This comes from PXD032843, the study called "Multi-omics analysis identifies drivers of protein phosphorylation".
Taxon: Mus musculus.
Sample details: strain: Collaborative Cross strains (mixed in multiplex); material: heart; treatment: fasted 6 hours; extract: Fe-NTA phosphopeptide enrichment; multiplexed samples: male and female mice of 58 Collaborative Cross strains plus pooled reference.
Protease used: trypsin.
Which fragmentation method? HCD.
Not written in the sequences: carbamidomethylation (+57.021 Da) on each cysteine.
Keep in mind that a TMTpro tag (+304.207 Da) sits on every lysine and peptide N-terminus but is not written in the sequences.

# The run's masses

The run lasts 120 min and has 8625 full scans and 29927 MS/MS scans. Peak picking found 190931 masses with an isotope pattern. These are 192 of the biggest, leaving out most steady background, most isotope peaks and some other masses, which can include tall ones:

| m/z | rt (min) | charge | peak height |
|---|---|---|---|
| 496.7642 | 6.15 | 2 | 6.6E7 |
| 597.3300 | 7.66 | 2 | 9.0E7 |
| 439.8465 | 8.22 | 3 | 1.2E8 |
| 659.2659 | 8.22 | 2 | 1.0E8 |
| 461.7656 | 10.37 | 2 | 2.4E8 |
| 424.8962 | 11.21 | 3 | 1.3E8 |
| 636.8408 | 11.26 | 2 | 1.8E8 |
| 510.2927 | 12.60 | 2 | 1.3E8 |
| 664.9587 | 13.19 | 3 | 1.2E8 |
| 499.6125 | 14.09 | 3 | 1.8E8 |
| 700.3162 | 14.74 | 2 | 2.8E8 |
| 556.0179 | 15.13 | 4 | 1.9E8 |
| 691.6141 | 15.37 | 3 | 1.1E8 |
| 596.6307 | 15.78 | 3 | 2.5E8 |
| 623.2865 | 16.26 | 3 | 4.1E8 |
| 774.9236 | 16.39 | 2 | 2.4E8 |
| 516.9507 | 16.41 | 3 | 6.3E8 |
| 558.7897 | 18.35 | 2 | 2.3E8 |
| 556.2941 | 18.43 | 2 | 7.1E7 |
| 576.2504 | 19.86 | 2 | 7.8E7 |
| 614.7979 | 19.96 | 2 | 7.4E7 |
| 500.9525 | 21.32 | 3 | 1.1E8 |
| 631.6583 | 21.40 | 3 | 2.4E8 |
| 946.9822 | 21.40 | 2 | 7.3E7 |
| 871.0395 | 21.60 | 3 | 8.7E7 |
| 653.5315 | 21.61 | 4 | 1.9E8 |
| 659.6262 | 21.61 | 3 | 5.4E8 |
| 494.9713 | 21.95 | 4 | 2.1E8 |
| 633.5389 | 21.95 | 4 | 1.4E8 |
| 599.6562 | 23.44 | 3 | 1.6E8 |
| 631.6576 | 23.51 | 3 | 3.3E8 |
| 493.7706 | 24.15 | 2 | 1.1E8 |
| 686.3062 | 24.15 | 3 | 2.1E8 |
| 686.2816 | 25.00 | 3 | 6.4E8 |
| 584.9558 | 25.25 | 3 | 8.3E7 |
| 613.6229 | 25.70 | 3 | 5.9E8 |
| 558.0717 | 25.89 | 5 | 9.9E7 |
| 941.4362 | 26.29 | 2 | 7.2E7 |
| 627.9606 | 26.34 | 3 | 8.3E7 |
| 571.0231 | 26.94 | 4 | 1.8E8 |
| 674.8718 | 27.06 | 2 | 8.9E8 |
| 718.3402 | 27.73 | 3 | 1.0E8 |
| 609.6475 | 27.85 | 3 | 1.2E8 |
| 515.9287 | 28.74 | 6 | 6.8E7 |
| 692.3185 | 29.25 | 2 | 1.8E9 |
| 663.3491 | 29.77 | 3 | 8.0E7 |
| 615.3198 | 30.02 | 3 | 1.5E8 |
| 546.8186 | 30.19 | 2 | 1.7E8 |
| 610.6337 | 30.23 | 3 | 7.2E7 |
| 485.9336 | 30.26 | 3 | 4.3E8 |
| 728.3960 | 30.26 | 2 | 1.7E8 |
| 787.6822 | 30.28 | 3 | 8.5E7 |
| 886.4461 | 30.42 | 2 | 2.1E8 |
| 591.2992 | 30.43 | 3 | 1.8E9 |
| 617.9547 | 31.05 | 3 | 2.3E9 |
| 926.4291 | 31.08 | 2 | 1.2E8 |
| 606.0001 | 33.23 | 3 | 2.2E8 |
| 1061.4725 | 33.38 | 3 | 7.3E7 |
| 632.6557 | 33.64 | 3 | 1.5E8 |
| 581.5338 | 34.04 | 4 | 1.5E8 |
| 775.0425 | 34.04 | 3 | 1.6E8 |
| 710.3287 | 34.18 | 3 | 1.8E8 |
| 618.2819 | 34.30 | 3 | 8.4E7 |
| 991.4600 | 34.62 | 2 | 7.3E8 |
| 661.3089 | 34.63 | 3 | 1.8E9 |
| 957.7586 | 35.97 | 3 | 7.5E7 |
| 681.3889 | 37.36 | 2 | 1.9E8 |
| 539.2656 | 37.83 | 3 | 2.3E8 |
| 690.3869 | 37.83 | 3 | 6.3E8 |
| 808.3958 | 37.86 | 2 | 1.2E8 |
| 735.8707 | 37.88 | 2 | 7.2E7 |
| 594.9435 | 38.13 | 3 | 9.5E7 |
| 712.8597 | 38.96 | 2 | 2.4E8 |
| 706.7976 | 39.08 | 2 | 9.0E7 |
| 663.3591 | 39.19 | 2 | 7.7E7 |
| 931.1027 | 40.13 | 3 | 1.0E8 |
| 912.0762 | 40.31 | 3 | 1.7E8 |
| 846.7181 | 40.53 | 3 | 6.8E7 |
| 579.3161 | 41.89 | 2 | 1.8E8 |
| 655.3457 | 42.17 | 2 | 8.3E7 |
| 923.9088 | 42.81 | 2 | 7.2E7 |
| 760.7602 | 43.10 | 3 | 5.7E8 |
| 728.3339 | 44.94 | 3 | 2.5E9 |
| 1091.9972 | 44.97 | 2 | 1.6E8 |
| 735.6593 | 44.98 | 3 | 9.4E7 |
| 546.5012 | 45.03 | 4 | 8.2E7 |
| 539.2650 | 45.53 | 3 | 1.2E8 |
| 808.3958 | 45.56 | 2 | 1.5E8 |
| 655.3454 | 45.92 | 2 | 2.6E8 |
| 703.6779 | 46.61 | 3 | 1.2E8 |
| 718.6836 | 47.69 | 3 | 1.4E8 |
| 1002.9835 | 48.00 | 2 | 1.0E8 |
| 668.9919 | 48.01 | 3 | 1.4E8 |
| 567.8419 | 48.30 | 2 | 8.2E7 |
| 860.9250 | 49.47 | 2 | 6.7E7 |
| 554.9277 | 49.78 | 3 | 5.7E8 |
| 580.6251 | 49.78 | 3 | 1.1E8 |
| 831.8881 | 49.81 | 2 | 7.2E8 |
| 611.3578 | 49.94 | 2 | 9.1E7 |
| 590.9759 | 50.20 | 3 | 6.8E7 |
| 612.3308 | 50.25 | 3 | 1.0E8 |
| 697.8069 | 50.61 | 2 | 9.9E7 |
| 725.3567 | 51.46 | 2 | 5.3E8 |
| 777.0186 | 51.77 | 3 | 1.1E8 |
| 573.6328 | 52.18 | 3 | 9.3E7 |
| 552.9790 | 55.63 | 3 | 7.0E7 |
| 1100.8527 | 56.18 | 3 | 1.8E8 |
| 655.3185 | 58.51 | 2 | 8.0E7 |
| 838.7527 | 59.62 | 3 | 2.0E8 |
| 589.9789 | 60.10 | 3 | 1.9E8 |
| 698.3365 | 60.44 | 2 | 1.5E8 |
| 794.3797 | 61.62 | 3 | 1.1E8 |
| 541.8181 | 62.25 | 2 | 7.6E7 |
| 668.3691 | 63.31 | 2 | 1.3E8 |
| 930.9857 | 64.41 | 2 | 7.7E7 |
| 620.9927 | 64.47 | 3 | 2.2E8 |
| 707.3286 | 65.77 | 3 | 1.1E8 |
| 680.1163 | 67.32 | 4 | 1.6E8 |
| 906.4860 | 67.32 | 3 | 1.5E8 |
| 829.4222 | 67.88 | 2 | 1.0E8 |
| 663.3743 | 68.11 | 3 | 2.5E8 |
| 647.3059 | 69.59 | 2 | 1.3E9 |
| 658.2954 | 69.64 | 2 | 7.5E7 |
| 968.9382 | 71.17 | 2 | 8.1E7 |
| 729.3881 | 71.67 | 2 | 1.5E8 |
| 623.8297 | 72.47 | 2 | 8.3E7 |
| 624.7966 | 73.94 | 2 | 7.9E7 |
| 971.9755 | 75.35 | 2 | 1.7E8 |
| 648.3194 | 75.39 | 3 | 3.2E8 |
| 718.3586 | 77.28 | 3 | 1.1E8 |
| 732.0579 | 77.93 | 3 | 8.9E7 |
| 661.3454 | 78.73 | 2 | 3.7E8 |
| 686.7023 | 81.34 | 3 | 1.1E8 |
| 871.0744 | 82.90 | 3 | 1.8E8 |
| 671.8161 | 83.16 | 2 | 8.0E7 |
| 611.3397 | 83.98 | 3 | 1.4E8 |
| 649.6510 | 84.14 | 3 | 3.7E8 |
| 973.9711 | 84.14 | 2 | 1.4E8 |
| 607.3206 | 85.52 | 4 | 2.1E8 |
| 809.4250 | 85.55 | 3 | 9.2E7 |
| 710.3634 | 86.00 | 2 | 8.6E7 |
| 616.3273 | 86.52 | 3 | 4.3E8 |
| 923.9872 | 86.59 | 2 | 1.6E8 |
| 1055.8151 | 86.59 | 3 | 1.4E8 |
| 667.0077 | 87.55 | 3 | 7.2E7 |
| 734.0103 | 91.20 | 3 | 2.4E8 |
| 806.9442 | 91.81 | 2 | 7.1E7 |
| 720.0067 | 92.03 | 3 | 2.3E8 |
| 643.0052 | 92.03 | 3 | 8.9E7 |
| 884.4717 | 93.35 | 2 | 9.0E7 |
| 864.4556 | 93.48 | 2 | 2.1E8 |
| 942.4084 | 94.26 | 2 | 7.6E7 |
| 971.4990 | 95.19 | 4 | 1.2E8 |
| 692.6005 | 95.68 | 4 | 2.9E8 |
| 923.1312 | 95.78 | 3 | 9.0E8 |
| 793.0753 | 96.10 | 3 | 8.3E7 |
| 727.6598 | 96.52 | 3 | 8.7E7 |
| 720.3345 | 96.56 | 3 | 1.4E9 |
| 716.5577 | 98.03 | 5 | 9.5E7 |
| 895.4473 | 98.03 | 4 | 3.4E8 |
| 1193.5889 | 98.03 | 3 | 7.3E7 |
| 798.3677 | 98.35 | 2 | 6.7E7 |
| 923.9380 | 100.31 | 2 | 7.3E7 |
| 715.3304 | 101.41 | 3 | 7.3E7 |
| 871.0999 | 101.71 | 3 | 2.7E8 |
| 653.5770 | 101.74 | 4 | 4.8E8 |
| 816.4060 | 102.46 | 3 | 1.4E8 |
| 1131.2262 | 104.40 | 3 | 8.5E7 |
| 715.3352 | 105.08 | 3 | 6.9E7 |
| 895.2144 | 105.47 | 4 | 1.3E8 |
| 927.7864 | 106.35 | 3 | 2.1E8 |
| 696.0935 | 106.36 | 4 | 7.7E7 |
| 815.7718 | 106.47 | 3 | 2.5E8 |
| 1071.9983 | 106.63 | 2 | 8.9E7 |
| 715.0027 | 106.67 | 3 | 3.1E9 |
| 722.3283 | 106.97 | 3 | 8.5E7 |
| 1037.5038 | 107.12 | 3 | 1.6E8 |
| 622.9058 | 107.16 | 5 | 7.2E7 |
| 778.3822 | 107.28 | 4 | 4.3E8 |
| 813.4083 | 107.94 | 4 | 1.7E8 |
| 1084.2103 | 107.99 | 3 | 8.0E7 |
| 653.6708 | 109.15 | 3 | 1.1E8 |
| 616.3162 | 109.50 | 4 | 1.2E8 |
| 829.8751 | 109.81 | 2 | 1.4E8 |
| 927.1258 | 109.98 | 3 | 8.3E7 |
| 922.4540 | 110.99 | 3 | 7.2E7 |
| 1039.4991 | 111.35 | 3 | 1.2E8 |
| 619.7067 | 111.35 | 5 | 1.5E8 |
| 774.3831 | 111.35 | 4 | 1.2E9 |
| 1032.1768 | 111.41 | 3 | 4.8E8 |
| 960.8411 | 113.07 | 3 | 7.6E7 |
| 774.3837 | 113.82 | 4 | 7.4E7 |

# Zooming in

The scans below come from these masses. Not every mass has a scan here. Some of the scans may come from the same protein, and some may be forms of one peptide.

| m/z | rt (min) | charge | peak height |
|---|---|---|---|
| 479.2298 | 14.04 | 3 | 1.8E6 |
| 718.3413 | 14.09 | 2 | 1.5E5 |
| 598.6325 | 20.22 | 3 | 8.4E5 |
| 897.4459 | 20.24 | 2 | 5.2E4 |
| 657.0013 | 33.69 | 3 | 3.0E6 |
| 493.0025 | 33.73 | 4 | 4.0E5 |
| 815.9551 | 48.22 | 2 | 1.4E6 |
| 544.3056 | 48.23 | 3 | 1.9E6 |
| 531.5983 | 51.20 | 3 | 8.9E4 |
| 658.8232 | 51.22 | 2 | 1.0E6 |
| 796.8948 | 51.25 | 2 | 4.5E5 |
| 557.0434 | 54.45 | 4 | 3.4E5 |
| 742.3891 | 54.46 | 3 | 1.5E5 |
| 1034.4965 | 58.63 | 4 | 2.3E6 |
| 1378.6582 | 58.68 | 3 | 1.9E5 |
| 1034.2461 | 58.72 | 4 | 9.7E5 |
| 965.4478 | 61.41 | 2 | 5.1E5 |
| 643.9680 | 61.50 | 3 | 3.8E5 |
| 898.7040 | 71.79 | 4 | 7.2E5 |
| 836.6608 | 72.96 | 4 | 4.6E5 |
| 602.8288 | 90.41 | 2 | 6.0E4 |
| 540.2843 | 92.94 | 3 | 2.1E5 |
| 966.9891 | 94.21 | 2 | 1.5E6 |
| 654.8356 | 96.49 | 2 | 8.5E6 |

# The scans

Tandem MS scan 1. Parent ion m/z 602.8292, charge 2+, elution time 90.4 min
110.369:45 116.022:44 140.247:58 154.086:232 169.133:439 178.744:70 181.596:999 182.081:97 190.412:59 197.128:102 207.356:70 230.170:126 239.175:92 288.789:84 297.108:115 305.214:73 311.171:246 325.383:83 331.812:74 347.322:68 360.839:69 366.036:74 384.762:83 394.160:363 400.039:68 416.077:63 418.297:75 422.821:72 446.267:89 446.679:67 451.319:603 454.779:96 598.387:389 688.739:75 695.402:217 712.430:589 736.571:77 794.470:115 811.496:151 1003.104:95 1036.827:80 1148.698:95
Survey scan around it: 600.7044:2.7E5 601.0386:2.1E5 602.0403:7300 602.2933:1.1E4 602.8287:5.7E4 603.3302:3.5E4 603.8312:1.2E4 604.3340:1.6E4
Top hit: no confident match

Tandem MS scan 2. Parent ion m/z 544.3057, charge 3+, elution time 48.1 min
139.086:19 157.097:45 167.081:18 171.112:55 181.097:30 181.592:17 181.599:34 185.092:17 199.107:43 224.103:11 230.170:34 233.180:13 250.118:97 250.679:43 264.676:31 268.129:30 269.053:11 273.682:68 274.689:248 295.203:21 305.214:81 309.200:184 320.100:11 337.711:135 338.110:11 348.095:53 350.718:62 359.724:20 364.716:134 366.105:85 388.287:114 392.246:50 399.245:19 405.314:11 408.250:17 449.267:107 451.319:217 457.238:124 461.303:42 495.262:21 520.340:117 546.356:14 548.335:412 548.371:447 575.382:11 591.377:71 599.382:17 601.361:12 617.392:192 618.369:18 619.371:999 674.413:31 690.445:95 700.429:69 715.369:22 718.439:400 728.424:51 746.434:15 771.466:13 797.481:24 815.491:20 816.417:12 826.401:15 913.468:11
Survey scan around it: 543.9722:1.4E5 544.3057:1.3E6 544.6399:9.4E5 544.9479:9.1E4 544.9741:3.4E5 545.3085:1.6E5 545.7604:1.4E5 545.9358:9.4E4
Top hit: SGVAVPTS(+79.97)PK
Match probability: 99%
Annotated peaks:
m/z 157.10: internal GV
m/z 171.11: internal VA
m/z 181.10: internal PT-H2O
m/z 199.11: internal PT
m/z 269.05: internal TS(+79.97)
m/z 274.69: y2++
m/z 305.21: intact tag
m/z 309.20: y3-H3PO4++
m/z 348.10: internal PTS(+79.97)-H2O
m/z 359.72: y4-H3PO4++
m/z 366.11: internal PTS(+79.97)
m/z 392.25: b1
m/z 408.25: y5-H3PO4++
m/z 449.27: b2
m/z 451.32: y1
m/z 457.24: y5++
m/z 520.34: a3
m/z 548.34: b3
m/z 548.37: y2
m/z 591.38: a4
m/z 601.36: b4-H2O
m/z 617.39: y3-H3PO4
m/z 619.37: b4
m/z 690.45: a5
m/z 700.43: b5-H2O
m/z 715.37: y3
m/z 718.44: b5
m/z 797.48: b6-H2O
m/z 815.49: b6
m/z 816.42: y4
m/z 913.47: y5

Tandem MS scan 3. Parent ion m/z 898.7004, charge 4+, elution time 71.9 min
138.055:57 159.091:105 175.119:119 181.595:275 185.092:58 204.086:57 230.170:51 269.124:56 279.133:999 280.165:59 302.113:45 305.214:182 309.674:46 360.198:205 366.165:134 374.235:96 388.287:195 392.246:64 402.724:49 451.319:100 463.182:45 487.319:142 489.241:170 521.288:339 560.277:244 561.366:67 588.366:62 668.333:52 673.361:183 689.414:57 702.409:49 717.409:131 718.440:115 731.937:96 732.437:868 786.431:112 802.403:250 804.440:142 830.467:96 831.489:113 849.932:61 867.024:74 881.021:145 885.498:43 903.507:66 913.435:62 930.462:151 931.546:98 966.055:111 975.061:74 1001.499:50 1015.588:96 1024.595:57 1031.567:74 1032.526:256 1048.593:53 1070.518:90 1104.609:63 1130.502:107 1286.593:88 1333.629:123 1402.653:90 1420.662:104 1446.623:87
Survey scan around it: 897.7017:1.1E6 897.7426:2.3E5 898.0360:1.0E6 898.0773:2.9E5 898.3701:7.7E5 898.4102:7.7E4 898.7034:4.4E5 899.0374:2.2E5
Top hit: SEPVSVQKPTVTSVCSES(+79.97)AQELAEGQR
Match probability: 95%
Annotated peaks:
m/z 175.12: y1
m/z 305.21: intact tag
m/z 360.20: y3
m/z 392.25: b1
m/z 489.24: y4
m/z 521.29: b2
m/z 560.28: y5
m/z 561.37: internal QK
m/z 673.36: y6
m/z 689.41: a4
m/z 717.41: b4
m/z 732.44: b8++
m/z 786.43: b5-H2O
m/z 802.40: y7
m/z 804.44: b5
m/z 831.49: b10++
m/z 881.02: b11++
m/z 885.50: b6-H2O
m/z 903.51: b6
m/z 913.44: y8-NH3
m/z 930.46: y8
m/z 931.55: b12++
m/z 966.06: b13-H2O++
m/z 975.06: b13++
m/z 1001.50: y9
m/z 1015.59: b14-H2O++
m/z 1024.60: b14++
m/z 1031.57: b7
m/z 1070.52: y10-H3PO4
m/z 1104.61: b15++
m/z 1286.59: y12-H3PO4
m/z 1446.62: y13-H3PO4

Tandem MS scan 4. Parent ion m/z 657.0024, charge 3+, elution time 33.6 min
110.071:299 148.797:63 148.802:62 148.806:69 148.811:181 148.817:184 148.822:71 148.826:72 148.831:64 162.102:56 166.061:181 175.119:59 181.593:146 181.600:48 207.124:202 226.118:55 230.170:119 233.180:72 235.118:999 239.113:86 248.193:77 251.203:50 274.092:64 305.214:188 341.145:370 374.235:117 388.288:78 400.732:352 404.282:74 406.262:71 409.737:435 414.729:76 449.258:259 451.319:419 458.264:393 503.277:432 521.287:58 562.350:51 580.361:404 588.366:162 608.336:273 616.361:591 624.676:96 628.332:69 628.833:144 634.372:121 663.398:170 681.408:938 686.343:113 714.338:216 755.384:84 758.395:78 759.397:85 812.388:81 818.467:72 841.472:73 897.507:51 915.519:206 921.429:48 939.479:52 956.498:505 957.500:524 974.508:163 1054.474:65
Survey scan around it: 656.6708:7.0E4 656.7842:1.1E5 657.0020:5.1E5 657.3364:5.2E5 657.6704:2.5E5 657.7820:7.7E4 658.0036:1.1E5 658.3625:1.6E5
Top hit: S(+79.97)ELPQDPHTEK
Match probability: 99%
Annotated peaks:
m/z 110.07: imm. H
m/z 207.12: internal PH-CO
m/z 226.12: internal PQ
m/z 235.12: internal PH
m/z 239.11: internal HT
m/z 305.21: intact tag
m/z 341.15: internal PQD
m/z 400.73: y4-H2O++
m/z 409.74: y4++
m/z 449.26: y5-H2O++
m/z 451.32: y1
m/z 458.26: y5++
m/z 503.28: b2-H3PO4
m/z 562.35: y2-H2O
m/z 580.36: y2
m/z 616.36: b3-H3PO4
m/z 628.33: y8++
m/z 663.40: y3-H2O
m/z 681.41: y3
m/z 686.34: a3
m/z 714.34: b3
m/z 818.47: y4
m/z 841.47: b5-H3PO4
m/z 897.51: y5-H2O
m/z 915.52: y5
m/z 956.50: b6-H3PO4
m/z 957.50: b6-H3PO4 M+1
m/z 1054.47: b6

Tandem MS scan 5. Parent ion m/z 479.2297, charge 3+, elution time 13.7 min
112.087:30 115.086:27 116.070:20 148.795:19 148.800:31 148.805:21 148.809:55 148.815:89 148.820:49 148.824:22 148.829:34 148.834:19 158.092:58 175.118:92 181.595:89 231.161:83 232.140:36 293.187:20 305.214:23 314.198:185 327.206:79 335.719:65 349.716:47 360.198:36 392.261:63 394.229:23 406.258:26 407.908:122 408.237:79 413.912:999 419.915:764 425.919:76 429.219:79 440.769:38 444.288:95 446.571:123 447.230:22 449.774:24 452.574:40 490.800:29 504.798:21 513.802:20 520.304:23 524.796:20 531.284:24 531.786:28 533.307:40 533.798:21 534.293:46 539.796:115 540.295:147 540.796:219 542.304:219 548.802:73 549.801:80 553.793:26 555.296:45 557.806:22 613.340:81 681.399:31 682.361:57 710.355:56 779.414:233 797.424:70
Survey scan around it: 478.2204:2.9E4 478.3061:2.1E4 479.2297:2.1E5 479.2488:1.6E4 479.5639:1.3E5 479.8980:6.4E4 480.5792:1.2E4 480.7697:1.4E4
Top hit: RPS(+79.97)ALS(+79.97)QGR
Match probability: 99%
Annotated peaks:
m/z 112.09: imm. R-NH3
m/z 158.09: y1-NH3
m/z 175.12: y1
m/z 231.16: b1++
m/z 232.14: y2
m/z 305.21: intact tag
m/z 314.20: b3-H3PO4++
m/z 349.72: b4-H3PO4++
m/z 360.20: y3
m/z 406.26: b5-H3PO4++
m/z 429.22: y4-H3PO4
m/z 446.57: precursor-H3PO4+++
m/z 542.30: y5-H3PO4
m/z 553.79: b7-H3PO4++
m/z 613.34: y6-H3PO4

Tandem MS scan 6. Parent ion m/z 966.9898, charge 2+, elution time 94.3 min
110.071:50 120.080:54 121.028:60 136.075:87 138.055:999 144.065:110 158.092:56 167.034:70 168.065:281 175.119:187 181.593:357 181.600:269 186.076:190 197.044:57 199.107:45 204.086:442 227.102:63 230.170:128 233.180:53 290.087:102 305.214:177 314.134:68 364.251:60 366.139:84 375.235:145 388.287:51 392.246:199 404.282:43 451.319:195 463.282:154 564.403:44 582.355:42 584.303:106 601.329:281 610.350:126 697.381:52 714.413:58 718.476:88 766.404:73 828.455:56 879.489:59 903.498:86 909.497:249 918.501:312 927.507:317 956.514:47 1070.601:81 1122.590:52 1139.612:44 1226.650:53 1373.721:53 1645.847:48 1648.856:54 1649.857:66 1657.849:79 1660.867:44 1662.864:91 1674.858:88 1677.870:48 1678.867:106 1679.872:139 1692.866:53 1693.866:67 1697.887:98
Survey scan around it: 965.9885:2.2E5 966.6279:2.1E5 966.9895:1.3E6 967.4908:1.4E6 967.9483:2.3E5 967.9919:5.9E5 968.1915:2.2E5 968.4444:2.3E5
Top hit: SAFSS(+79.97)LQNIPESLR
Match probability: 95%
Annotated peaks:
m/z 120.08: imm. F
m/z 158.09: y1-NH3
m/z 175.12: y1
m/z 305.21: intact tag
m/z 314.13: internal PES
m/z 364.25: a1
m/z 375.24: y3
m/z 392.25: b1
m/z 463.28: b2
m/z 582.36: a3
m/z 584.30: y5-NH3
m/z 601.33: y5
m/z 610.35: b3
m/z 697.38: b4
m/z 714.41: y6
m/z 766.40: b5-H3PO4
m/z 828.46: y7
m/z 879.49: b6-H3PO4
m/z 956.51: y8

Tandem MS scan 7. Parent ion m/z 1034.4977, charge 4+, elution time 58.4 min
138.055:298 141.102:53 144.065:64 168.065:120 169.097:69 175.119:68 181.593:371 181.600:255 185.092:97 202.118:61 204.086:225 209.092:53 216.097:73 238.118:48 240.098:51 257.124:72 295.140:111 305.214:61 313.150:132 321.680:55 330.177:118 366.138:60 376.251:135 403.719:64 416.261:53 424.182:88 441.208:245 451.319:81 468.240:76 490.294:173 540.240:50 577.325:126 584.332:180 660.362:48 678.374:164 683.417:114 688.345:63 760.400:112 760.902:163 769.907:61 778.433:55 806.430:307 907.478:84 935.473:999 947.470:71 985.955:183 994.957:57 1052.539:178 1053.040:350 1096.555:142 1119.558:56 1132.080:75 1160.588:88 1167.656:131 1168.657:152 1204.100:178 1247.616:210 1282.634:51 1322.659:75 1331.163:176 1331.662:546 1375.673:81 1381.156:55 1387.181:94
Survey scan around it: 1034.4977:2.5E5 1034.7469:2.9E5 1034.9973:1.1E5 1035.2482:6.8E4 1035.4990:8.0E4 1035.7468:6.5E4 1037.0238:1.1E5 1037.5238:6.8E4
Top hit: ANSTQEPSQQPASSGASPLSASEGPES(+79.97)PGSSRPAVAGLR picked at isotope +1
Match probability: 85%
Annotated peaks:
m/z 175.12: y1
m/z 216.10: internal SGA
m/z 295.14: internal PSQ-H2O
m/z 305.21: intact tag
m/z 313.15: internal PSQ
m/z 376.25: b1
m/z 416.26: y4
m/z 441.21: internal PSQQ
m/z 490.29: b2
m/z 577.33: b3
m/z 584.33: y12++
m/z 660.36: b4-H2O
m/z 678.37: b4
m/z 683.42: y7
m/z 760.40: y16-H3PO4++
m/z 760.90: y16-H3PO4++ M+1
m/z 778.43: a5
m/z 806.43: b5
m/z 907.48: a6
m/z 935.47: b6
m/z 947.47: y20-H3PO4++
m/z 1052.54: y22-H3PO4++
m/z 1053.04: y22-H3PO4++ M+1
m/z 1119.56: b8
m/z 1167.66: y12
m/z 1168.66: y12 M+1
m/z 1247.62: b9
m/z 1282.63: y28-H3PO4++
m/z 1331.16: y29-H3PO4++
m/z 1331.66: y29-H3PO4++ M+1
m/z 1375.67: b10

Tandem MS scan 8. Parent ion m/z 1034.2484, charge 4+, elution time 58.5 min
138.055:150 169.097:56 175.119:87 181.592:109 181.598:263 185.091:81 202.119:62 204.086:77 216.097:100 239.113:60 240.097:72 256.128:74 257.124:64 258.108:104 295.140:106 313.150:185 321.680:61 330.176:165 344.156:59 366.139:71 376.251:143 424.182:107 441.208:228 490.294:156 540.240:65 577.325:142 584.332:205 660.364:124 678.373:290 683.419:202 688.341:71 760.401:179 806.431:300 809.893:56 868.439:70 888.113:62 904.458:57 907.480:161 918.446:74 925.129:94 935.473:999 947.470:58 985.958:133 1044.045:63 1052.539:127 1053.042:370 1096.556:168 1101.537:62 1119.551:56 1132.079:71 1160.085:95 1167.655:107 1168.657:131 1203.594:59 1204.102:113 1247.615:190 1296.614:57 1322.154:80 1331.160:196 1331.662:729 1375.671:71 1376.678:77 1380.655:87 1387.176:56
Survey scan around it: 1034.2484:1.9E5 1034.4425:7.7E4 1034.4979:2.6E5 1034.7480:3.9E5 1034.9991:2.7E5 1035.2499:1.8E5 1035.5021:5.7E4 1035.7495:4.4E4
Top hit: ANSTQEPSQQPASSGASPLSASEGPES(+79.97)PGSSRPAVAGLR
Match probability: 90%
Annotated peaks:
m/z 169.10: internal PA
m/z 175.12: y1
m/z 185.09: internal PS
m/z 216.10: internal SQ
m/z 240.10: internal QE-H2O
m/z 256.13: internal PAS
m/z 257.12: internal QQ
m/z 258.11: internal QE
m/z 295.14: internal PSQ-H2O
m/z 313.15: internal PSQ
m/z 344.16: internal SQQ
m/z 376.25: b1
m/z 441.21: internal PSQQ
m/z 490.29: b2
m/z 577.33: b3
m/z 584.33: y12++
m/z 660.36: b4-H2O
m/z 678.37: b4
m/z 683.42: y7
m/z 760.40: y16-H3PO4++
m/z 806.43: b5
m/z 868.44: y18-H3PO4++
m/z 907.48: a6
m/z 918.45: b6-NH3
m/z 935.47: b6
m/z 947.47: y20-H3PO4++
m/z 1052.54: y22-H3PO4++
m/z 1101.54: y22++
m/z 1119.55: b8
m/z 1160.09: y25-H3PO4++
m/z 1167.66: y12
m/z 1168.66: y12 M+1
m/z 1203.59: y26-H3PO4++
m/z 1204.10: y26-H3PO4++ M+1
m/z 1247.62: b9
m/z 1331.16: y29-H3PO4++
m/z 1375.67: b10
m/z 1376.68: b10 M+1

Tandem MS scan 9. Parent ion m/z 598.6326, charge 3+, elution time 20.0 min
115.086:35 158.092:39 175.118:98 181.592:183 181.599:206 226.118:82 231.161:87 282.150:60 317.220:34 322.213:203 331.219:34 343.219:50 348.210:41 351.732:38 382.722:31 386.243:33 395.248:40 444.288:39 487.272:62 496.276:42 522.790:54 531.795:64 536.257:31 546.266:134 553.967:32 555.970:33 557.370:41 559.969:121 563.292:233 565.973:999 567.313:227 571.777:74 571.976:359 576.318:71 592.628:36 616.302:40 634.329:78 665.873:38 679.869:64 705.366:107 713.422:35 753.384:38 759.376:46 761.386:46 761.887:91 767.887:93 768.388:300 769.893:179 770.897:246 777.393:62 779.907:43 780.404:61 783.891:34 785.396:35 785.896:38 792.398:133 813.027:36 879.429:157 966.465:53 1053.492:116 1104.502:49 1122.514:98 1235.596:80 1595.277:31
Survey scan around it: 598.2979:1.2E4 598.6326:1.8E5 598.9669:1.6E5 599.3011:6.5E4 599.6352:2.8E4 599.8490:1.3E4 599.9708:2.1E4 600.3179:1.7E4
Top hit: RLS(+79.97)SSSSAAPQYR
Match probability: 95%
Annotated peaks:
m/z 158.09: y1-NH3
m/z 175.12: y1
m/z 226.12: internal PQ
m/z 231.16: b1++
m/z 282.15: y4++
m/z 322.21: b3-H3PO4++
m/z 496.28: b7-H3PO4++
m/z 531.80: b8-H3PO4++
m/z 536.26: b7-H2O++
m/z 546.27: y4-NH3
m/z 557.37: b2-NH3
m/z 563.29: y4
m/z 565.97: precursor-H3PO4+++
m/z 567.31: b9-H3PO4++
m/z 571.78: b8-H2O++
m/z 592.63: precursor-H2O+++
m/z 616.30: b9++
m/z 634.33: y5
m/z 679.87: b11-H3PO4++
m/z 705.37: y6
m/z 792.40: y7
m/z 879.43: y8
m/z 966.47: y9
m/z 1053.49: y10
m/z 1122.51: y11-H3PO4
m/z 1235.60: y12-H3PO4

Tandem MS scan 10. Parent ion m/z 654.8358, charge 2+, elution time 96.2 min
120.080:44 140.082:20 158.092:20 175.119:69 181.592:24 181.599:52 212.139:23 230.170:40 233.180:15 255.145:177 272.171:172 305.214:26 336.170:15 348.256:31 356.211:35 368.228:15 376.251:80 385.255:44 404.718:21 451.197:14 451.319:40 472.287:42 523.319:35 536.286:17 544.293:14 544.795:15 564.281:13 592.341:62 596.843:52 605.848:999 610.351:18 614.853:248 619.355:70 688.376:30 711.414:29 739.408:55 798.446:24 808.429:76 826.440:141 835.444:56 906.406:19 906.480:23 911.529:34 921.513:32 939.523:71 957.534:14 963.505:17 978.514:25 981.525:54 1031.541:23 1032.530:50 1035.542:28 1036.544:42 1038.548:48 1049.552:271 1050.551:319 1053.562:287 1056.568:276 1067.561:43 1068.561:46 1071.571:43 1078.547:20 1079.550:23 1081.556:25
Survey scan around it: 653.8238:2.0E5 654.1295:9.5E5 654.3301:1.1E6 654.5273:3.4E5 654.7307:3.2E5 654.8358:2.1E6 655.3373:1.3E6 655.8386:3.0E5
Top hit: AFS(+79.97)FSLPR
Match probability: 99%
Annotated peaks:
m/z 120.08: imm. F
m/z 158.09: y1-NH3
m/z 175.12: y1
m/z 255.15: y2-NH3
m/z 272.17: y2
m/z 305.21: intact tag
m/z 348.26: a1
m/z 368.23: y3-NH3
m/z 376.25: b1
m/z 385.26: y3
m/z 472.29: y4
m/z 523.32: b2
m/z 592.34: b3-H3PO4
m/z 605.85: precursor-H3PO4++
m/z 619.36: y5
m/z 688.38: y6-H3PO4
m/z 739.41: b4-H3PO4
m/z 826.44: b5-H3PO4
m/z 835.44: y7-H3PO4
m/z 906.41: b5-H2O
m/z 939.52: b6-H3PO4

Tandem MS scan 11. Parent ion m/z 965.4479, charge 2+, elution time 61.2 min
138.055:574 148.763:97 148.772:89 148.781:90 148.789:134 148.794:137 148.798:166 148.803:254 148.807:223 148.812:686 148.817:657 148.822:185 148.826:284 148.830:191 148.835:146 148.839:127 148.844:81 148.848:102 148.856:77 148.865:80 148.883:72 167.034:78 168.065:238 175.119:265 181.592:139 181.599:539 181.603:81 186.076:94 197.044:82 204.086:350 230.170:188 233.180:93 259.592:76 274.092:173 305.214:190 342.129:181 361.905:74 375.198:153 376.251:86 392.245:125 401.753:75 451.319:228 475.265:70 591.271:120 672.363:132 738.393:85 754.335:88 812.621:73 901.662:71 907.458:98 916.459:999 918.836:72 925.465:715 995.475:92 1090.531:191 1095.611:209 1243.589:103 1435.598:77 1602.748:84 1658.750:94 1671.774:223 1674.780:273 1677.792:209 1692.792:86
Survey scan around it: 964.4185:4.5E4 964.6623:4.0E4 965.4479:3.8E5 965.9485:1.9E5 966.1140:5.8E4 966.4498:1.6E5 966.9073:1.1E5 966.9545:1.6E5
Top hit: SQS(+79.97)TFQLYSEAER
Match probability: 95%
Annotated peaks:
m/z 175.12: y1
m/z 305.21: intact tag
m/z 375.20: y3
m/z 392.25: b1
m/z 591.27: y5
m/z 754.34: y6
m/z 916.46: precursor-H3PO4++
m/z 995.48: y8
m/z 1243.59: y10

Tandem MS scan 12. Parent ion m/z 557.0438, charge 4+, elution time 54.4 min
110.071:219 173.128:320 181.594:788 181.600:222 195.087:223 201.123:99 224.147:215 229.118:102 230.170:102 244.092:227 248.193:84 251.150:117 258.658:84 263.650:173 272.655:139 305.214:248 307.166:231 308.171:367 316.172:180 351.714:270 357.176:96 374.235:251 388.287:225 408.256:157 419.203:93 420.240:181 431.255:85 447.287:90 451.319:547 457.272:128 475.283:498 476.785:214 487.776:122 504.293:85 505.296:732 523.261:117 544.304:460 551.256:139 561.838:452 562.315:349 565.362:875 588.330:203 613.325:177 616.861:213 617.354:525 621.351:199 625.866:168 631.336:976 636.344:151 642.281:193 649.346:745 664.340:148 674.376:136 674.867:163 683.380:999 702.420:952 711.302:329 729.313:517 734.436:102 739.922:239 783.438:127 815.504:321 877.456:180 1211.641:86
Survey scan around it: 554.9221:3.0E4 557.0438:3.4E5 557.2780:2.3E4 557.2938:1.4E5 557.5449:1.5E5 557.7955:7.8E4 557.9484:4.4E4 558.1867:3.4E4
Top hit: S(+79.97)TSSIDQLGHLHNK
Match probability: 95%
Annotated peaks:
m/z 110.07: imm. H
m/z 173.13: internal SI-CO
m/z 195.09: internal GH
m/z 201.12: internal SI
m/z 229.12: internal ID
m/z 244.09: internal DQ
m/z 251.15: internal HL
m/z 305.21: intact tag
m/z 308.17: internal LGH
m/z 351.71: y3++
m/z 357.18: internal IDQ
m/z 408.26: y4++
m/z 451.32: y1
m/z 475.28: b2-H3PO4
m/z 476.79: y5++
m/z 505.30: y6++
m/z 561.84: y7++
m/z 562.32: b3-H3PO4
m/z 565.36: y2
m/z 617.35: y8-NH3++
m/z 625.87: y8++
m/z 642.28: b3-H2O
m/z 649.35: b4-H3PO4
m/z 674.38: y9-H2O++
m/z 674.87: y9-NH3++
m/z 683.38: y9++
m/z 702.42: y3
m/z 729.31: b4-H2O
m/z 739.92: y10++
m/z 783.44: y11++
m/z 815.50: y4
m/z 877.46: b6-H3PO4

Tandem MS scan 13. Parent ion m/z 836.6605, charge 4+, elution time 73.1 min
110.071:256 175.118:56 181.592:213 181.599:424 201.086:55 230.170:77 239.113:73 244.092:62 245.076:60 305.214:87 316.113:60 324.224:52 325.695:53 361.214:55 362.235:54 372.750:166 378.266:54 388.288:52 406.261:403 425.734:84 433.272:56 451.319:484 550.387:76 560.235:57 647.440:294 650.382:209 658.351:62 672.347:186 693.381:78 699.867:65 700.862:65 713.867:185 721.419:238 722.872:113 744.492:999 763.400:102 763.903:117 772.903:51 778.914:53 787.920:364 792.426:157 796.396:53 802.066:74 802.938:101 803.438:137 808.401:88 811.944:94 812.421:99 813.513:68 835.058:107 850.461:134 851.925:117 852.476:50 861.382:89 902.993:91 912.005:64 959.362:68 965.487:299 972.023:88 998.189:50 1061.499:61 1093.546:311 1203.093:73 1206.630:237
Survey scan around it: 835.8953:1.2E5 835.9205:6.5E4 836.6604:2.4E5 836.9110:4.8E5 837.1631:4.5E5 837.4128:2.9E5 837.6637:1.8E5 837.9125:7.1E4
Top hit: TPFAEDQLHT(+79.97)VPERSPENS(+79.97)PPVK
Match probability: 40%
Next best: TPFAEDQLHTVPERS(+79.97)PENS(+79.97)PPVK - 35%; TPFAEDQLHT(+79.97)VPERS(+79.97)PENSPPVK - 20%
Annotated peaks for the leading candidate:
m/z 110.07: imm. H
m/z 201.09: internal AE
m/z 244.09: internal DQ
m/z 245.08: internal ED
m/z 305.21: intact tag
m/z 316.11: internal AED
m/z 324.22: y3++
m/z 372.75: y4++
m/z 378.27: a1
m/z 406.26: b1
m/z 451.32: y1
m/z 550.39: y2
m/z 560.24: internal PFAED
m/z 647.44: y3
m/z 650.38: b3
m/z 672.35: b9++
m/z 713.87: b10-H3PO4++
m/z 721.42: b4
m/z 744.49: y4
m/z 763.40: b11-H3PO4++
m/z 763.90: b11-H3PO4++ M+1
m/z 813.51: y5-H3PO4
m/z 850.46: b5
m/z 965.49: b6
m/z 1093.55: b7
m/z 1206.63: b8

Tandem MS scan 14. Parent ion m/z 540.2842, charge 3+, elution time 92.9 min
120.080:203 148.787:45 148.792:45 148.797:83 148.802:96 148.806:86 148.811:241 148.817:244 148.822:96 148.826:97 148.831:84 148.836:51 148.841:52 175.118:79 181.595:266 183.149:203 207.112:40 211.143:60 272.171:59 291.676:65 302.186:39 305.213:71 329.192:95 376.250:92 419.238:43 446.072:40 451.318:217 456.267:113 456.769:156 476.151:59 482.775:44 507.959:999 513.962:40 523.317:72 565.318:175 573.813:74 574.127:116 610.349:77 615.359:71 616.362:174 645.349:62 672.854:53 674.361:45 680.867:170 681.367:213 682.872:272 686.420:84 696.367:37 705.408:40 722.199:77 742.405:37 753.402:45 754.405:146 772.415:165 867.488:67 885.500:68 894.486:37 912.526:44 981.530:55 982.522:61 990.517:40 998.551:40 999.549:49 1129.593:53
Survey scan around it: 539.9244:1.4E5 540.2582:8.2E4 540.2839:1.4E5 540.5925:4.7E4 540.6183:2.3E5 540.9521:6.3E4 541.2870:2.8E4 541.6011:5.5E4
Compared with scan 10, this peptide measures about 310.17 Da heavier. Recurring here: that scan's b1, b2 and y1.
Top hit: AFSFS(+79.97)LPRPGR
Match probability: 90%
Annotated peaks:
m/z 120.08: imm. F
m/z 175.12: y1
m/z 291.68: y5++
m/z 305.21: intact tag
m/z 329.19: y3
m/z 376.25: b1
m/z 456.27: y8-H3PO4++
m/z 523.32: b2
m/z 565.32: y5-NH3
m/z 610.35: b3
m/z 998.55: y9-H3PO4
m/z 999.55: y9-H3PO4 M+1

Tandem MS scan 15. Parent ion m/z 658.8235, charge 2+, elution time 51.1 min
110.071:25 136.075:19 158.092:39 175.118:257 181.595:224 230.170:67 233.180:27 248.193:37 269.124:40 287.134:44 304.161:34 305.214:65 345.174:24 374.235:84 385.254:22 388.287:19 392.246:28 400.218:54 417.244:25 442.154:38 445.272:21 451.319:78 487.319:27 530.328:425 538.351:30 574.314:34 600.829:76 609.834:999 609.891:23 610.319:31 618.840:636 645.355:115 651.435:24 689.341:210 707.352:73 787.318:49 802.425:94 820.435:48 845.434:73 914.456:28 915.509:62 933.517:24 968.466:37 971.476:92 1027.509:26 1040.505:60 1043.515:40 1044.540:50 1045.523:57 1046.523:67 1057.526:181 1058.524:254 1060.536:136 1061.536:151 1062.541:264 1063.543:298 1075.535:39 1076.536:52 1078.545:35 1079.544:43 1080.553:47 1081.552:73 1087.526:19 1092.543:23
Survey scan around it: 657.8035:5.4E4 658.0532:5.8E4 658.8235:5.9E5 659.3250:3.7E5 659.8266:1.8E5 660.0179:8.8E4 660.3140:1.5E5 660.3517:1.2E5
Top hit: S(+79.97)AEDLLER
Match probability: 99%
Annotated peaks:
m/z 158.09: y1-NH3
m/z 175.12: y1
m/z 287.13: y2-NH3
m/z 304.16: y2
m/z 305.21: intact tag
m/z 400.22: y3-NH3
m/z 417.24: y3
m/z 445.27: b2-H3PO4
m/z 530.33: y4
m/z 574.31: b3-H3PO4
m/z 609.83: precursor-H3PO4++
m/z 645.36: y5
m/z 689.34: b4-H3PO4
m/z 787.32: b4
m/z 802.43: b5-H3PO4
m/z 845.43: y7
m/z 915.51: b6-H3PO4

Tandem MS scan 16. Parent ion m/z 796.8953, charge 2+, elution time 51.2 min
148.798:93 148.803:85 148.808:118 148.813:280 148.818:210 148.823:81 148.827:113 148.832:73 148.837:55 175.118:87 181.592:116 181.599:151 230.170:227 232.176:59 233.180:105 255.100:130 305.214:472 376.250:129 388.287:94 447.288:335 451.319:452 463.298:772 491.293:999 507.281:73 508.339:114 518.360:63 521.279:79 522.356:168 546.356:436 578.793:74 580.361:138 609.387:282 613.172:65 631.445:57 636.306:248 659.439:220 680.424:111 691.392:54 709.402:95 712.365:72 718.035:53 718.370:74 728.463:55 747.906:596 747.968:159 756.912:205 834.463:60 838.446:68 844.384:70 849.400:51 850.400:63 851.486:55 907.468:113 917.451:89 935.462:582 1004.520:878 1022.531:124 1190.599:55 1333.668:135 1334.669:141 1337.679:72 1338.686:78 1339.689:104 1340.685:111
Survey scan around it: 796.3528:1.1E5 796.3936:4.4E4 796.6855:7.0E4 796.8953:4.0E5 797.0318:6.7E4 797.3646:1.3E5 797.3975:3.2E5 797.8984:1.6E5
Top hit: WPS(+79.97)EEEK
Match probability: 95%
Annotated peaks:
m/z 305.21: intact tag
m/z 451.32: y1
m/z 463.30: a1
m/z 491.29: b1
m/z 580.36: y2
m/z 691.39: y3-H2O
m/z 709.40: y3
m/z 747.91: precursor-H3PO4++
m/z 838.45: y4
m/z 907.47: y5-H3PO4
m/z 1004.52: y6-H3PO4

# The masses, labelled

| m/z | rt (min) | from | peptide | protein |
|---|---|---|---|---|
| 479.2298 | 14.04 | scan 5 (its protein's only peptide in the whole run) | RPS(+79.97)ALS(+79.97)QGR | Gp1ba (rests on one peptide) |
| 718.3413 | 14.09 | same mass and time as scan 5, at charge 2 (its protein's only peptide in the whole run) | RPS(+79.97)ALS(+79.97)QGR | Gp1ba (rests on one peptide) |
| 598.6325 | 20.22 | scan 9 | RLS(+79.97)SSSSAAPQYR | Shroom3 |
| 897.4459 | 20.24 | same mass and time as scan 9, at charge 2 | RLS(+79.97)SSSSAAPQYR | Shroom3 |
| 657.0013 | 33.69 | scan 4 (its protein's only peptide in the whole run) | S(+79.97)ELPQDPHTEK | Ppp2r5c (rests on one peptide) |
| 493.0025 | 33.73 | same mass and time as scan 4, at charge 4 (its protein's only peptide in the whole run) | S(+79.97)ELPQDPHTEK | Ppp2r5c (rests on one peptide) |
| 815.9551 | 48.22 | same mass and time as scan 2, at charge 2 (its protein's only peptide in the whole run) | SGVAVPTS(+79.97)PK | Pdcd4 (rests on one peptide) |
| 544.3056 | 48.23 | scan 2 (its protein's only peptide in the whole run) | SGVAVPTS(+79.97)PK | Pdcd4 (rests on one peptide) |
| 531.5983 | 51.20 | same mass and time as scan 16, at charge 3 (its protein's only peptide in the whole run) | WPS(+79.97)EEEK | Usp45 (rests on one peptide) |
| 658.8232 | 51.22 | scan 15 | S(+79.97)AEDLLER | Shroom3 |
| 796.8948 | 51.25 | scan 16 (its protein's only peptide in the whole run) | WPS(+79.97)EEEK | Usp45 (rests on one peptide) |
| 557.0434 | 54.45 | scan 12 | S(+79.97)TSSIDQLGHLHNK | Shroom3 |
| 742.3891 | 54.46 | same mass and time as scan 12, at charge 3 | S(+79.97)TSSIDQLGHLHNK | Shroom3 |
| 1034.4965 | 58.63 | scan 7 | ANSTQEPSQQPASSGASPLSASEGPES(+79.97)PGSSRPAVAGLR picked at isotope +1 | a variant or close relative of Pdlim5 |
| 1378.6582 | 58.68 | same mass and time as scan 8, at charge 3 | ANSTQEPSQQPASSGASPLSASEGPES(+79.97)PGSSRPAVAGLR | a variant or close relative of Pdlim5 |
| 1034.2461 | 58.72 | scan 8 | ANSTQEPSQQPASSGASPLSASEGPES(+79.97)PGSSRPAVAGLR | a variant or close relative of Pdlim5 |
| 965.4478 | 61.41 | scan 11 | SQS(+79.97)TFQLYSEAER | Shroom3 |
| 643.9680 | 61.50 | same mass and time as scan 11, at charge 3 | SQS(+79.97)TFQLYSEAER | Shroom3 |
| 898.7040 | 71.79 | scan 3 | SEPVSVQKPTVTSVCSES(+79.97)AQELAEGQR | Pdlim5 |
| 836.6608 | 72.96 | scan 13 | TPFAEDQLHT(+79.97)VPERSPENS(+79.97)PPVK (site uncertain) | Shroom3 |
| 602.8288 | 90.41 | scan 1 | unassigned | - |
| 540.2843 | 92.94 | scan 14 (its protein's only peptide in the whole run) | AFSFS(+79.97)LPRPGR | Rasgrp2 (rests on one peptide) |
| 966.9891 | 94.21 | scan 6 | SAFSS(+79.97)LQNIPESLR | Shroom3 |
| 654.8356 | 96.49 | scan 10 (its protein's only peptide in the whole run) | AFS(+79.97)FSLPR | Rasgrp2 (rests on one peptide) |

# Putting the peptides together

- Scans 3, 7 and 8: 2 peptides of ENH isoform 1e (Pdlim5, D9J302) or of its close relatives.
- Scans 6, 9, 11, 12, 13 and 15: 6 peptides of Protein Shroom3 (Shroom3, Q9QXN0). These scans cover residues 242-255, 425-447, 659-672, 753-765, 886-898 and 1219-1226 of its 1986 residues.
- Scans 10 and 14: 2 peptides of RAS guanyl-releasing protein 2 (Rasgrp2, Q9QUG9). These scans cover residues 573-583 of its 608 residues.